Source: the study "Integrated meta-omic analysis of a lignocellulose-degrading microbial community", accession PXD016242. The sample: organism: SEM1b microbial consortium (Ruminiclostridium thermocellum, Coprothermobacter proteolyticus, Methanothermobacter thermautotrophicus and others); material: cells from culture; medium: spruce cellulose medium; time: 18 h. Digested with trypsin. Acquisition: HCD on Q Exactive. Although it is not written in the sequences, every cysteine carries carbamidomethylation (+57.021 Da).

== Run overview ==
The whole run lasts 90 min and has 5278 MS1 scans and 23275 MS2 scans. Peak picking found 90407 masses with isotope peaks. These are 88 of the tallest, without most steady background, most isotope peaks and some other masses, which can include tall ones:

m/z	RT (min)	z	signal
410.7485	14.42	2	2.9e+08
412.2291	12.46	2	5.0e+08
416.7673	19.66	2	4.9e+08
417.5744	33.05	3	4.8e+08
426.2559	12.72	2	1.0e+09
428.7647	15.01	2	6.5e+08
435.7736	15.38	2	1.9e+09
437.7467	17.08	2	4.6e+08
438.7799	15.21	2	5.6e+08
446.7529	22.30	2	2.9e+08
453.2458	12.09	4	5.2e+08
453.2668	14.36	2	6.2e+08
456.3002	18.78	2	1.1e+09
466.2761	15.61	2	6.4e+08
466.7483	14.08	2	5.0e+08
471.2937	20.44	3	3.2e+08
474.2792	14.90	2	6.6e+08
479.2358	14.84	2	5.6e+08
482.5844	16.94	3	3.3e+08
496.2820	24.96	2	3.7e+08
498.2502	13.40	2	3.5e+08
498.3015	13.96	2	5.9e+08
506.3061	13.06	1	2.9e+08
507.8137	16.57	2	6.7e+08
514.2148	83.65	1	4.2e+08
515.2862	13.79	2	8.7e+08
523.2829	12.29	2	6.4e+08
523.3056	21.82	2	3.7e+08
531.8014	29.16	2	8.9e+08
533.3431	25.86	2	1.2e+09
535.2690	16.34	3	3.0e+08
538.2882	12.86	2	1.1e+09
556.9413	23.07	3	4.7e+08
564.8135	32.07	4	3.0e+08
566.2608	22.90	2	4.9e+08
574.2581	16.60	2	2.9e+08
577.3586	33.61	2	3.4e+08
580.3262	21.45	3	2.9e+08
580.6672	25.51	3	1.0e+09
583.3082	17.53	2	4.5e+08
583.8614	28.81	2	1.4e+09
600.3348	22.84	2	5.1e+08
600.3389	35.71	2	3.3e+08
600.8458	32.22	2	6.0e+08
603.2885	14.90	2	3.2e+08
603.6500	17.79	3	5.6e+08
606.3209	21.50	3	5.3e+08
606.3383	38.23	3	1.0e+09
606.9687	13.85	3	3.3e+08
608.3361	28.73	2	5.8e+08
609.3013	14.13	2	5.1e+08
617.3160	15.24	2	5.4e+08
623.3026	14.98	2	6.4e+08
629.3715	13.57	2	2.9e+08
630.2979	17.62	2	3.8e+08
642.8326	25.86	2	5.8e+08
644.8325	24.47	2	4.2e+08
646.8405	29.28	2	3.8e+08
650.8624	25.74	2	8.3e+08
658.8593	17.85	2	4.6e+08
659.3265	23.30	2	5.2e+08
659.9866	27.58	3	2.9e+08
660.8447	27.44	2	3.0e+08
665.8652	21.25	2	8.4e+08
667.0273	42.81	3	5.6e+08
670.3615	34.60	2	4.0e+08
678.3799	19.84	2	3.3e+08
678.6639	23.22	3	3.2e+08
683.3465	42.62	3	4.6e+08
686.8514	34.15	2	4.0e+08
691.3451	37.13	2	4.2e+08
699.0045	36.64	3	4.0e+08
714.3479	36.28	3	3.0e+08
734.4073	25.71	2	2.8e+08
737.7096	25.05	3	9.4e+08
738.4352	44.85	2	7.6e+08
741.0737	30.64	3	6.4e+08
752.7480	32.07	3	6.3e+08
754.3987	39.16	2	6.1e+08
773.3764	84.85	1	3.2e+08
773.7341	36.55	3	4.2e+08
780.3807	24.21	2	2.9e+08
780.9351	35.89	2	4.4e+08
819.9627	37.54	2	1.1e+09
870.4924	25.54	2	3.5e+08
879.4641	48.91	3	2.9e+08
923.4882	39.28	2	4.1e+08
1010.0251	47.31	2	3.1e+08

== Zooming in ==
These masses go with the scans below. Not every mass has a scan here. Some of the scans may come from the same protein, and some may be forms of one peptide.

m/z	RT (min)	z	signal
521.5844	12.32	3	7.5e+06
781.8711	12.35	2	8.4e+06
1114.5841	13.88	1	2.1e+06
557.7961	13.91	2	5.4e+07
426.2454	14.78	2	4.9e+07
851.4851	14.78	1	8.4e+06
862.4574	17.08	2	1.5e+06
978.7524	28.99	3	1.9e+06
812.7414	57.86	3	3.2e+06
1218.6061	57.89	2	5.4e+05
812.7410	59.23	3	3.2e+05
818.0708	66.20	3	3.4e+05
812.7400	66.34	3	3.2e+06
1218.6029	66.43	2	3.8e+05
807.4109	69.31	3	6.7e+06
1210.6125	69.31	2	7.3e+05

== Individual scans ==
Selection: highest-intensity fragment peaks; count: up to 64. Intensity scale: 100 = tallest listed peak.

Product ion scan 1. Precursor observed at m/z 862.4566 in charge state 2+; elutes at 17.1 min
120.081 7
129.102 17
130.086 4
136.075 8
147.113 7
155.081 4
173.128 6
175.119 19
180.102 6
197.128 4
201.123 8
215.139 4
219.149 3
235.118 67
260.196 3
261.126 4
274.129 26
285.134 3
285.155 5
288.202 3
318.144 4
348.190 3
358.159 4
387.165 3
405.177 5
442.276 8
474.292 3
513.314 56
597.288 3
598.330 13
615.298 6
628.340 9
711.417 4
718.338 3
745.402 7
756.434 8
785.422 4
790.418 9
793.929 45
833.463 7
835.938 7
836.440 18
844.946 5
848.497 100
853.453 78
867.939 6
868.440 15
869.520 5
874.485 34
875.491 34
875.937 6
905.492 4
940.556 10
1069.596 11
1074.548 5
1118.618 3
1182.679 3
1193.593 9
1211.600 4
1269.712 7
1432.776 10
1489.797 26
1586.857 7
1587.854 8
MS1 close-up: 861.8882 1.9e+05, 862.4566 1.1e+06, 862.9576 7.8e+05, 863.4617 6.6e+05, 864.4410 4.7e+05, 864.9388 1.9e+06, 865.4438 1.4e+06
Peak annotations:
175.119: y1 +R
442.276: y4 +PLG
513.314: y5 +A
628.340: y6 +D
756.434: y7 +K
869.520: y8 +L
940.556: y9 +A
1069.596: y10 +E
1182.679: y11 +I
1269.712: y12 +S
1432.776: y13 +Y
1489.797: y14 +G
745.402: y14^2
1586.857: y15 +P
793.929: y15^2
235.118: b2 +HP
1211.600: b11
785.422: y15-NH3^2
274.129: b3-H2O
1193.593: b11-H2O
853.453: precursor-H2O^2
155.081: int(PG)
173.128: int(SI-CO)
201.123: int(SI)
318.144: int(PGY)
405.177: int(PGYS)
136.075: Y immonium
1587.854: y15 isotope
Leading candidate: HPGYSIEALKDAPLGR
Conf.: very strong
Source protein: phosphoserine transaminase (Cthe_0295, A3DC54, Acetivibrio thermocellus)

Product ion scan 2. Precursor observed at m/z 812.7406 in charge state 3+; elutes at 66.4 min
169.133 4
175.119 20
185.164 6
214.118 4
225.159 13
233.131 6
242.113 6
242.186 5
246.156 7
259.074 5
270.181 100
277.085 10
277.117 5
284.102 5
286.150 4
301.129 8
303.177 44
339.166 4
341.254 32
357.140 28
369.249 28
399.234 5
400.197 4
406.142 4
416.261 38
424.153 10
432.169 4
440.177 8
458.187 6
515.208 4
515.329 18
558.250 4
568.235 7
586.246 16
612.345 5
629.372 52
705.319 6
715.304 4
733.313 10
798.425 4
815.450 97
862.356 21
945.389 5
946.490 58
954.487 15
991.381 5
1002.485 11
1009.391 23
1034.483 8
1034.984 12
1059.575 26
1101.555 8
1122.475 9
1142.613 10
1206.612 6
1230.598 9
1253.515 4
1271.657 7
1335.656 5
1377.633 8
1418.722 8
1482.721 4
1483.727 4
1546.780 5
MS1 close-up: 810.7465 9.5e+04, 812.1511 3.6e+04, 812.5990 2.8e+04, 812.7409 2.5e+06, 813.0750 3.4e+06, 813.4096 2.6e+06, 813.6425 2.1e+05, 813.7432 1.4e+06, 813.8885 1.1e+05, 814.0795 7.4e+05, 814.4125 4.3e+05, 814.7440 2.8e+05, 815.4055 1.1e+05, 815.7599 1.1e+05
Peak annotations:
175.119: y1 +R
246.156: y2 +A
303.177: y3 +G
416.261: y4 +L
515.329: y5 +V
629.372: y6 +N
815.450: y7 +W
946.490: y8 +M
1059.575: y9 +L
1206.612: y10 +M(ox)
1335.656: y11 +E
1482.721: y12 +F
1034.483: y19^2
270.181: b3 +VGI
369.249: b4 +V
954.487: b11
1101.555: b12 +F
1230.598: b13 +E
1377.633: b14 +M(ox)
286.150: y3-NH3
399.234: y4-NH3
612.345: y6-NH3
798.425: y7-NH3
1142.613: y10-CH4SO
1271.657: y11-CH4SO
1418.722: y12-CH4SO
1546.780: y14-CH4SO
1002.485: y19-CH4SO^2
242.186: a3
341.254: a4
214.118: int(NV)
242.113: int(PGS)
259.074: int(EM(ox)-H2O)
277.085: int(EM(ox))
277.117: int(FE)
301.129: int(WN)
357.140: int(PGSD)
400.197: int(WNV)
406.142: int(FEM(ox)-H2O)
424.153: int(FEM(ox))
432.169: int(MWN)
458.187: int(PGSDT)
515.208: int(PGSDTG)
1034.984: y19^2 isotope
1483.727: y12 isotope
Leading candidate: VGIVPGSDTGAFEM(ox)LMWNVLGAR
Conf.: very strong
Source protein: phosphoserine transaminase (Cthe_0295, A3DC54, Acetivibrio thermocellus)

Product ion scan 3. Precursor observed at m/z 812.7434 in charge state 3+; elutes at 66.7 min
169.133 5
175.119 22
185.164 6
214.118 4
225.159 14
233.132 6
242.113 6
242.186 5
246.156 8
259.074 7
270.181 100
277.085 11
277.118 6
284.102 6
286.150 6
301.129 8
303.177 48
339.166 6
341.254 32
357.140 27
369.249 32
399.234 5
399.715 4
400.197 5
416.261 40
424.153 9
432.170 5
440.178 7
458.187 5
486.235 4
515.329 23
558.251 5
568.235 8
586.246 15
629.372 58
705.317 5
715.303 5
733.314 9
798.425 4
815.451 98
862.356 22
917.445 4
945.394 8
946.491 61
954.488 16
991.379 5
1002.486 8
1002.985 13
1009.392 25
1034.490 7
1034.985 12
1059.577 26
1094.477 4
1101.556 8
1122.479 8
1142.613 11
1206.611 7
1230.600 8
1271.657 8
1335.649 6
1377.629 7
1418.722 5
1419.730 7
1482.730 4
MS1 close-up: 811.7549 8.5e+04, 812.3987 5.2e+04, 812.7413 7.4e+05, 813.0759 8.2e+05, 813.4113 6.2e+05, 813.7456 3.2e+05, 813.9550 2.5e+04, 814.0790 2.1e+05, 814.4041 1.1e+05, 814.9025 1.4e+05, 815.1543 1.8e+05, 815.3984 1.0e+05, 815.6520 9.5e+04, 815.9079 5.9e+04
The same precursor as scan 2 and at about the same time. The peaks in common include scan 2's y6, y7, y8, y9, y10, y11, y12 and y19^2.
Peak annotations:
175.119: y1 +R
246.156: y2 +A
303.177: y3 +G
416.261: y4 +L
515.329: y5 +V
629.372: y6 +N
815.451: y7 +W
946.491: y8 +M
1059.577: y9 +L
1206.611: y10 +M(ox)
1335.649: y11 +E
1482.730: y12 +F
1034.490: y19^2
270.181: b3 +VGI
369.249: b4 +V
954.488: b11
1101.556: b12 +F
1230.600: b13 +E
1377.629: b14 +M(ox)
286.150: y3-NH3
399.234: y4-NH3
798.425: y7-NH3
399.715: y7-NH3^2
1142.613: y10-CH4SO
1271.657: y11-CH4SO
1418.722: y12-CH4SO
1002.486: y19-CH4SO^2
242.186: a3
341.254: a4
214.118: int(NV)
242.113: int(PGS)
259.074: int(EM(ox)-H2O)
277.085: int(EM(ox))
277.118: int(FE)
301.129: int(WN)
357.140: int(PGSD)
400.197: int(WNV)
424.153: int(FEM(ox))
432.170: int(MWN)
458.187: int(PGSDT)
1002.985: y19-CH4SO^2 isotope
1034.985: y19^2 isotope
1419.730: y12-CH4SO isotope
Leading candidate: VGIVPGSDTGAFEM(ox)LMWNVLGAR
Conf.: very strong
Source protein: phosphoserine transaminase (Cthe_0295, A3DC54, Acetivibrio thermocellus)

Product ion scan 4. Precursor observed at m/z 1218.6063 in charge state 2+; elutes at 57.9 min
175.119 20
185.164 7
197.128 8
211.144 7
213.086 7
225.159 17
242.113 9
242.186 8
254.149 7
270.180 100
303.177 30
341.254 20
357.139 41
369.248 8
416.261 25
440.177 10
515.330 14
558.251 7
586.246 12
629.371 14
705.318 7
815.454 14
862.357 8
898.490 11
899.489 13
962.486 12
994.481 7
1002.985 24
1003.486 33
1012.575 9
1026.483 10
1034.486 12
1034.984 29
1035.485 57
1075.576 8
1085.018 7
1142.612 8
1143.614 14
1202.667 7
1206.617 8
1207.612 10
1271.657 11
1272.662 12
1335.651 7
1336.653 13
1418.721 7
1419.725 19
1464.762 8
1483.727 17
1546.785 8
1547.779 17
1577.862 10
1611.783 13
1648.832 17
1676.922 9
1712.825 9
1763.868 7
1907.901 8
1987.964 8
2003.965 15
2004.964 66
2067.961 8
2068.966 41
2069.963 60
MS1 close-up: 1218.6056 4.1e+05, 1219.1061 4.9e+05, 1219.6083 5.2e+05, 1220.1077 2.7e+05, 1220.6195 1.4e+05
The same neutral mass as scan 2, in a different charge state, but 8 min earlier. A modification may sit on another residue here, which would move the fragments between the two sites. Shared peaks include scan 2's y3, y4, y5, y6, y7, y10, y11 and y19^2.
Peak annotations:
175.119: y1 +R
303.177: y3 +GA
416.261: y4 +L
515.330: y5 +V
629.371: y6 +N
815.454: y7 +W
962.486: y8 +M(ox)
1075.576: y9 +L
1206.617: y10 +M
1335.651: y11 +E
2067.961: y19
1034.486: y19^2
270.180: b3 +VGI
369.248: b4 +V
898.490: y8-CH4SO
1142.612: y10-CH4SO
1271.657: y11-CH4SO
1418.721: y12-CH4SO
1546.785: y14-CH4SO
2003.965: y19-CH4SO
242.186: a3
341.254: a4
242.113: int(PGS)
254.149: int(VPG)
357.139: int(PGSD)
1207.612: y10 isotope
1272.662: y11-CH4SO isotope
Leading candidate: VGIVPGSDTGAFEMLM(ox)WNVLGAR
Conf.: very strong
Source protein: phosphoserine transaminase (Cthe_0295, A3DC54, Acetivibrio thermocellus)

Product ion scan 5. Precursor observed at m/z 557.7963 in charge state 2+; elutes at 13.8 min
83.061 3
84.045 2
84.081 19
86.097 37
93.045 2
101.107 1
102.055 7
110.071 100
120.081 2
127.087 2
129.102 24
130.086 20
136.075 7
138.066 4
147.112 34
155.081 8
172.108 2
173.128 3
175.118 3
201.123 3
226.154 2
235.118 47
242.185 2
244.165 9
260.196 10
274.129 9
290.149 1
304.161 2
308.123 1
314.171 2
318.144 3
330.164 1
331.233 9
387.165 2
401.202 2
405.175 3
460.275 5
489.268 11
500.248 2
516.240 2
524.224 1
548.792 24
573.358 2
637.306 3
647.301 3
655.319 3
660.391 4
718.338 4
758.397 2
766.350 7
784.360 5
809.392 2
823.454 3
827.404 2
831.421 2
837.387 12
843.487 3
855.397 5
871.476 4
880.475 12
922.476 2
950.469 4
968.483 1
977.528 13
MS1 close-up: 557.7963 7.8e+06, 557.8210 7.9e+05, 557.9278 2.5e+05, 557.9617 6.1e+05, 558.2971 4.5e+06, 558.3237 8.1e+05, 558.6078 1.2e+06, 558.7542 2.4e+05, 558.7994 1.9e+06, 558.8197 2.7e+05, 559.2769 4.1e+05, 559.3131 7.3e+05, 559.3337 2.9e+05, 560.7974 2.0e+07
Relative to scan 1, the neutral mass is about 609.32 Da lighter. Shared peaks include that scan's b2. Shifted by that mass: scan 1's y7 to 147.112 (y1 here), y8 to 260.196 (y2 here), y9 to 331.233 (y3 here), y10 to 460.275 (y4 here), y11 to 573.358 (y5 here).
Peak annotations:
147.112: y1 +K
260.196: y2 +L
331.233: y3 +A
460.275: y4 +E
573.358: y5 +I
660.391: y6 +S
823.454: y7 +Y
880.475: y8 +G
977.528: y9 +P
489.268: y9^2
235.118: b2 +HP
655.319: b6
784.360: b7 +E
855.397: b8 +A
968.483: b9 +L
129.102: y1-H2O
130.086: y1-NH3
242.185: y2-H2O
274.129: b3-H2O
524.224: b5-H2O
637.306: b6-H2O
766.350: b7-H2O
837.387: b8-H2O
950.469: b9-H2O
827.404: a8
548.792: precursor-H2O^2
127.087: int(PG-CO)
155.081: int(PG)
173.128: int(SI-CO)
201.123: int(SI)
308.123: int(GYS)
314.171: int(IEA)
318.144: int(PGY)
330.164: int(SIE)
401.202: int(SIEA)
405.175: int(PGYS)
647.301: int(PGYSIE)
84.045: E-H2O immonium
84.081: K-NH3 immonium
86.097: L/I immonium
101.107: K immonium
102.055: E immonium
110.071: H immonium
136.075: Y immonium
Leading candidate: HPGYSIEALK
Conf.: very strong
Source protein: phosphoserine transaminase (Cthe_0295, A3DC54, Acetivibrio thermocellus)

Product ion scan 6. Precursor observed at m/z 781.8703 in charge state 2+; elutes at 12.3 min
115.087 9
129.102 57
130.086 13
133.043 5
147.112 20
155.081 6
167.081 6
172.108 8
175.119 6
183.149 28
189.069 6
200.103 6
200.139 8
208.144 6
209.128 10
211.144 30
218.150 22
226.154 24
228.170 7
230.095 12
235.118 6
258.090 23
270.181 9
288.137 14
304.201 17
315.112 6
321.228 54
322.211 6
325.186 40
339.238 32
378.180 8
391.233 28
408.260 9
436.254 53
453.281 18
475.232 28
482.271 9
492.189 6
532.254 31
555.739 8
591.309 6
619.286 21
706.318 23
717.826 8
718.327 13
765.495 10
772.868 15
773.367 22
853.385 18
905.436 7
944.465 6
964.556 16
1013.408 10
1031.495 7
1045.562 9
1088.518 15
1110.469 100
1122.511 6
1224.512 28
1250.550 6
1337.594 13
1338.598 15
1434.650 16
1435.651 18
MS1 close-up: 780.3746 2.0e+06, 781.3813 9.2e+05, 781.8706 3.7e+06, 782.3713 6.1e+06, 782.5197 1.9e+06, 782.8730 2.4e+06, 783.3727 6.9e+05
Peak annotations:
147.112: y1 +K
218.150: y2 +A
378.180: y3 +C
475.232: y4 +P
532.254: y5 +G
619.286: y6 +S
706.318: y7 +S
853.385: y8 +F
1013.408: y9 +C
1110.469: y10 +P
555.739: y10^2
1224.512: y11 +N
1337.594: y12 +L
1434.650: y13 +P
717.826: y13^2
226.154: b2 +KP
339.238: b3 +L
453.281: b4 +N
944.465: b8
1031.495: b9 +S
1088.518: b10 +G
129.102: y1-H2O
130.086: y1-NH3
200.139: y2-H2O
208.144: b2-H2O
209.128: b2-NH3
321.228: b3-H2O
322.211: b3-NH3
436.254: b4-NH3
772.868: precursor-H2O^2
773.367: precursor-NH3^2
155.081: int(GP)
183.149: int(PL-CO)
211.144: int(PL)
230.095: int(PC-CO)
258.090: int(PC)
315.112: int(GPC)
325.186: int(PLN)
492.189: int(PCFS)
133.043: C(cam) immonium
718.327: y13^2 isotope
1338.598: y12 isotope
1435.651: y13 isotope
Leading candidate: KPLNPCFSSGPCAK
Conf.: strong
Source protein: phosphoserine transaminase (Cthe_0295, A3DC54, Acetivibrio thermocellus)

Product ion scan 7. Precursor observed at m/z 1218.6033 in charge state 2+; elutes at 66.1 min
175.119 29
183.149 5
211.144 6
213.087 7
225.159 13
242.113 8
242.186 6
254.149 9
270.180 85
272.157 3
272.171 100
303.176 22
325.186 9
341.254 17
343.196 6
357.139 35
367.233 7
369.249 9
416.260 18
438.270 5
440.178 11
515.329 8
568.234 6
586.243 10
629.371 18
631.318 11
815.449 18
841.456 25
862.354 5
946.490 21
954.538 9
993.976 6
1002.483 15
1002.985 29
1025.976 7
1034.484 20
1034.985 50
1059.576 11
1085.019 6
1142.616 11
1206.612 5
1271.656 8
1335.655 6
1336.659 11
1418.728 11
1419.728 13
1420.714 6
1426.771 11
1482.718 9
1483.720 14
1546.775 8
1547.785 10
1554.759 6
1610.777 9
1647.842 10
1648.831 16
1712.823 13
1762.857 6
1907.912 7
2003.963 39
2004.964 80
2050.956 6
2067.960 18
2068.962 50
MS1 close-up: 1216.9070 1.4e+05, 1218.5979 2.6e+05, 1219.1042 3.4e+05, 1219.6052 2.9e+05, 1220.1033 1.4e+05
Same precursor as scan 4, but 8 min later. A modification may sit on another residue here, which would move the fragments between the two sites. Shared peaks include that scan's y4, y5, y6, y7, y10, y11, y19 and y19^2.
Peak annotations:
175.119: y1 +R
303.176: y3 +GA
416.260: y4 +L
515.329: y5 +V
629.371: y6 +N
815.449: y7 +W
946.490: y8 +M
1059.576: y9 +L
1206.612: y10 +M(ox)
1335.655: y11 +E
1482.718: y12 +F
1610.777: y14 +GA
2067.960: y19
1034.484: y19^2
270.180: b3 +VGI
369.249: b4 +V
1142.616: y10-CH4SO
1271.656: y11-CH4SO
1418.728: y12-CH4SO
1546.775: y14-CH4SO
1762.857: y16-CH4SO
2003.963: y19-CH4SO
1002.483: y19-CH4SO^2
1025.976: y19-NH3^2
242.186: a3
341.254: a4
242.113: int(PGS)
254.149: int(VPG)
357.139: int(PGSD)
367.233: int(GIVP)
1002.985: y19-CH4SO^2 isotope
1419.728: y12-CH4SO isotope
1483.720: y12 isotope
1547.785: y14-CH4SO isotope
2004.964: y19-CH4SO isotope
Leading candidate: VGIVPGSDTGAFEM(ox)LMWNVLGAR
Conf.: very strong
Source protein: phosphoserine transaminase (Cthe_0295, A3DC54, Acetivibrio thermocellus)

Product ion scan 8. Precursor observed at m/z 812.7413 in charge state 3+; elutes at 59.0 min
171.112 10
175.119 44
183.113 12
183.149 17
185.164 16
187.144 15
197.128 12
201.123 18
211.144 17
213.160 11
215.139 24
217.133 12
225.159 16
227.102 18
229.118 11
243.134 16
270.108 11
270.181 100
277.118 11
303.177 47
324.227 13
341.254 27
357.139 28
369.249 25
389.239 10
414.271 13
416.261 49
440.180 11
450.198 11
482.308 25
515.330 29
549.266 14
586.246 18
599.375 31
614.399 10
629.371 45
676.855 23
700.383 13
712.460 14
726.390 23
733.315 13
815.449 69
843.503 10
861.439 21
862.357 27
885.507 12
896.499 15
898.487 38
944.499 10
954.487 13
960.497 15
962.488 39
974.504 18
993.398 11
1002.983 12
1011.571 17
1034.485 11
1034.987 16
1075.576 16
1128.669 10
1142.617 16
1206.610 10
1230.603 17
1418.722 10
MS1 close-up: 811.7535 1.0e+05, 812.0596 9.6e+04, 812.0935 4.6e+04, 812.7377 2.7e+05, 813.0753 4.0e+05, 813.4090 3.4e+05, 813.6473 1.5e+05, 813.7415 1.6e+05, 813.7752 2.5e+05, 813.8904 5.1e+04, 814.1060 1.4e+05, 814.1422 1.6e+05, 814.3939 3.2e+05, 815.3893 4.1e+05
Same precursor as scan 2, but 7 min earlier. A modification may sit on another residue here, which would move the fragments between the two sites. The peaks in common include that scan's y1, y3, y4, y5, y6, y7, y10 and y19^2.
Peak annotations:
175.119: y1 +R
303.177: y3 +GA
416.261: y4 +L
515.330: y5 +V
629.371: y6 +N
815.449: y7 +W
962.488: y8 +M(ox)
1075.576: y9 +L
1206.610: y10 +M
1034.485: y19^2
270.181: b3 +VGI
369.249: b4 +V
954.487: b11
1230.603: b13 +FE
898.487: y8-CH4SO
1011.571: y9-CH4SO
1142.617: y10-CH4SO
1418.722: y12-CH4SO
341.254: a4
357.139: int(PGSD)
1034.987: y19^2 isotope
Leading candidate: VGIVPGSDTGAFEMLM(ox)WNVLGAR
Conf.: very strong
Source protein: phosphoserine transaminase (Cthe_0295, A3DC54, Acetivibrio thermocellus)

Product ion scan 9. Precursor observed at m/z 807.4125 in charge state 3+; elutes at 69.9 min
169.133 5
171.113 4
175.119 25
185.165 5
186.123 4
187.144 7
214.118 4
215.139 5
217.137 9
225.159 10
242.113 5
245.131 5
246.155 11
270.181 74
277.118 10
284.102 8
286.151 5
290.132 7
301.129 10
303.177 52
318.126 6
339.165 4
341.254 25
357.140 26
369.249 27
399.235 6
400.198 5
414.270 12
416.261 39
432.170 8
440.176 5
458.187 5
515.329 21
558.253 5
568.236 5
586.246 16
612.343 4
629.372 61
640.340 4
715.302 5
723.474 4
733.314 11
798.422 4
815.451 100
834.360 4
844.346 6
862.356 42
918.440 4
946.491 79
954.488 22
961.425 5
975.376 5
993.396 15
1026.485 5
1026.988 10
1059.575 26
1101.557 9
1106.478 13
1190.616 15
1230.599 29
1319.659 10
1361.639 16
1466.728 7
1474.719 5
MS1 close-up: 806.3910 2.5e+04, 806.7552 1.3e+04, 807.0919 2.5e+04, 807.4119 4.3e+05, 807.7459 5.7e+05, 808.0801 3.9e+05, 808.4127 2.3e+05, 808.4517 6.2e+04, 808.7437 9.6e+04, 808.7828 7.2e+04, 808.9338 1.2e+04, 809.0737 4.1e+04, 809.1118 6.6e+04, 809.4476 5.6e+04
Relative to scan 7, this peptide measures about 15.98 Da lighter. Shared peaks include scan 7's y1, y3, y4, y5, y6, y7, y8 and y9. Moved by the same mass, divided by the ion's charge: that scan's y10 to 1190.616, y11 to 1319.659, y12 to 1466.728, y19^2 to 1026.485.
Peak annotations:
175.119: y1 +R
246.155: y2 +A
303.177: y3 +G
416.261: y4 +L
515.329: y5 +V
629.372: y6 +N
815.451: y7 +W
946.491: y8 +M
1059.575: y9 +L
1190.616: y10 +M
1319.659: y11 +E
1466.728: y12 +F
1026.485: y19^2
270.181: b3 +VGI
369.249: b4 +V
954.488: b11
1101.557: b12 +F
1230.599: b13 +E
1361.639: b14 +M
1474.719: b15 +L
286.151: y3-NH3
399.235: y4-NH3
612.343: y6-NH3
798.422: y7-NH3
341.254: a4
171.113: int(GI)
186.123: int(NV-CO)
214.118: int(NV)
217.137: int(ML-CO)
242.113: int(PGS)
245.131: int(ML)
277.118: int(FE)
290.132: int(MW-CO)
301.129: int(WN)
318.126: int(MW)
357.140: int(PGSD)
400.198: int(WNV)
432.170: int(MWN)
458.187: int(PGSDT)
1026.988: y19^2 isotope
Leading candidate: VGIVPGSDTGAFEMLMWNVLGAR
Conf.: very strong
Source protein: phosphoserine transaminase (Cthe_0295, A3DC54, Acetivibrio thermocellus)

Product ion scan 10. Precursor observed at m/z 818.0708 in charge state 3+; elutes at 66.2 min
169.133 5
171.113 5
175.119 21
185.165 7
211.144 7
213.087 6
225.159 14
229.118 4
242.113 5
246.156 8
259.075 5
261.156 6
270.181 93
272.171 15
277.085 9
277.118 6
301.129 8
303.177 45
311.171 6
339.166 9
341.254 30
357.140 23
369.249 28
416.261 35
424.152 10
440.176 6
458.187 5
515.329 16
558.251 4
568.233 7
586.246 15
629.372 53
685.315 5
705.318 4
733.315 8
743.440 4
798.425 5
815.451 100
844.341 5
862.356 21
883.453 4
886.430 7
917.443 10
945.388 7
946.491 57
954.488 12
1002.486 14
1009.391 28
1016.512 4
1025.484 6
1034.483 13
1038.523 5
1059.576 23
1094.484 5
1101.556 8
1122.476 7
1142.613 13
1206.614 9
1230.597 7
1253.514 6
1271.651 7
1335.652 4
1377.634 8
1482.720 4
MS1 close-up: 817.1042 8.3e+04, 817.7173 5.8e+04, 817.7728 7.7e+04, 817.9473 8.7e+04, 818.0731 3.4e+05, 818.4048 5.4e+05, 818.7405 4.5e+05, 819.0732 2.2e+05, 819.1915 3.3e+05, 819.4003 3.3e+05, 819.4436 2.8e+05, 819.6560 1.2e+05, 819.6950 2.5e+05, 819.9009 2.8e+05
Against scan 3, the neutral mass is about 15.98 Da heavier. Recurring here: scan 3's y5, y6, y7, y8, y9, y10, y11 and y12.
Peak annotations:
175.119: y1 +R
246.156: y2 +A
303.177: y3 +G
416.261: y4 +L
515.329: y5 +V
629.372: y6 +N
815.451: y7 +W
946.491: y8 +M
1059.576: y9 +L
1206.614: y10 +M(ox)
1335.652: y11 +E
1482.720: y12 +F
270.181: b3 +VGI
369.249: b4 +V
798.425: y7-NH3
1142.613: y10-CH4SO
1271.651: y11-CH4SO
341.254: a4
171.113: int(GI)
259.075: int(EM(ox)-H2O)
277.085: int(EM(ox))
277.118: int(FE)
301.129: int(WN)
424.152: int(FEM(ox))
Leading candidate: VGIVP(ox)GSDTGAFEM(ox)LMWNVLGAR
Conf.: moderate
Close rivals: VGIVPGSDTGAFEM(ox)LM(ox)WNVLGAR, very weak
Too few site-determining ions to place the modification firmly.
Source protein: phosphoserine transaminase (Cthe_0295, A3DC54, Acetivibrio thermocellus)

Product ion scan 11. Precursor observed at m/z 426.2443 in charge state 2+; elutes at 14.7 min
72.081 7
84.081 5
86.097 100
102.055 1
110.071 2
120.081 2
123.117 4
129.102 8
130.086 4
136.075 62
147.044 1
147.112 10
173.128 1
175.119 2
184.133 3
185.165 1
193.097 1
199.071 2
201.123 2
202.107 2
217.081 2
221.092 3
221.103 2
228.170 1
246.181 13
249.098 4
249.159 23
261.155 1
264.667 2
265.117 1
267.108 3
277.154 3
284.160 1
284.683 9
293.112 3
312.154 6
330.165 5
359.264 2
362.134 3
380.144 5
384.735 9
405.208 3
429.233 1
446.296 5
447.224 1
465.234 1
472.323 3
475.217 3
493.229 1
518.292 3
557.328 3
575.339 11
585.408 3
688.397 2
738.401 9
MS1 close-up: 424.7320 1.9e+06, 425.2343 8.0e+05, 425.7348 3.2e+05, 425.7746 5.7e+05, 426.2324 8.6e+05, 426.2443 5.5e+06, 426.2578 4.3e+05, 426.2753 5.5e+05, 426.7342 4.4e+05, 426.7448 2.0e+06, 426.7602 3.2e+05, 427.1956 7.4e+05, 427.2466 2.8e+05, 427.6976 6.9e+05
Peak annotations:
147.112: y1 +K
246.181: y2 +V
359.264: y3 +I
446.296: y4 +S
575.339: y5 +E
738.401: y6 +Y
277.154: b2 +LY
493.229: b4 +ES
129.102: y1-H2O
130.086: y1-NH3
228.170: y2-H2O
557.328: y5-H2O
475.217: b4-H2O
249.159: a2
465.234: a4
173.128: int(SI-CO)
199.071: int(ES-H2O)
201.123: int(SI)
217.081: int(ES)
265.117: int(YE-CO)
293.112: int(YE)
312.154: int(ESI-H2O)
330.165: int(ESI)
362.134: int(YES-H2O)
380.144: int(YES)
429.233: int(ESIV)
72.081: V immonium
84.081: K-NH3 immonium
86.097: L/I immonium
102.055: E immonium
136.075: Y immonium
Leading candidate: LYESIVK
Conf.: strong
Source protein: phosphoserine transaminase (Cthe_0295, A3DC54, Acetivibrio thermocellus)

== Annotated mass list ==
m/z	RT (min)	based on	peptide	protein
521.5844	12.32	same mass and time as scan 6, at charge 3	KPLNPCFSSGPCAK	phosphoserine transaminase (A3DC54)
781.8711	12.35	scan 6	KPLNPCFSSGPCAK	phosphoserine transaminase (A3DC54)
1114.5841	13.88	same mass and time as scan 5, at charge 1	HPGYSIEALK	phosphoserine transaminase (A3DC54)
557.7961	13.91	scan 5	HPGYSIEALK	phosphoserine transaminase (A3DC54)
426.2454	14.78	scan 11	LYESIVK	phosphoserine transaminase (A3DC54)
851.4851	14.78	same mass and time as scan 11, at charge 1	LYESIVK	phosphoserine transaminase (A3DC54)
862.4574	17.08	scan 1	HPGYSIEALKDAPLGR	phosphoserine transaminase (A3DC54)
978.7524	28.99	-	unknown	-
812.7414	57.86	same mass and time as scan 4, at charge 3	VGIVPGSDTGAFEMLM(ox)WNVLGAR	phosphoserine transaminase (A3DC54)
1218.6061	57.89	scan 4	VGIVPGSDTGAFEMLM(ox)WNVLGAR	phosphoserine transaminase (A3DC54)
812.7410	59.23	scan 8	VGIVPGSDTGAFEMLM(ox)WNVLGAR	phosphoserine transaminase (A3DC54)
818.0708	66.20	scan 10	VGIVP(ox)GSDTGAFEM(ox)LMWNVLGAR (site uncertain)	phosphoserine transaminase (A3DC54)
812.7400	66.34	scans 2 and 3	VGIVPGSDTGAFEM(ox)LMWNVLGAR	phosphoserine transaminase (A3DC54)
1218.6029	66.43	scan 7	VGIVPGSDTGAFEM(ox)LMWNVLGAR	phosphoserine transaminase (A3DC54)
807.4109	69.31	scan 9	VGIVPGSDTGAFEMLMWNVLGAR	phosphoserine transaminase (A3DC54)
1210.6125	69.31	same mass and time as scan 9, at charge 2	VGIVPGSDTGAFEMLMWNVLGAR	phosphoserine transaminase (A3DC54)

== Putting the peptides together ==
- Scans 1, 2, 3, 4, 5, 6, 7, 8, 9, 10 and 11: 5 peptides of phosphoserine transaminase (Cthe_0295, A3DC54, Acetivibrio thermocellus). These scans cover residues 6-35, 46-52 and 65-87 of its 372 residues.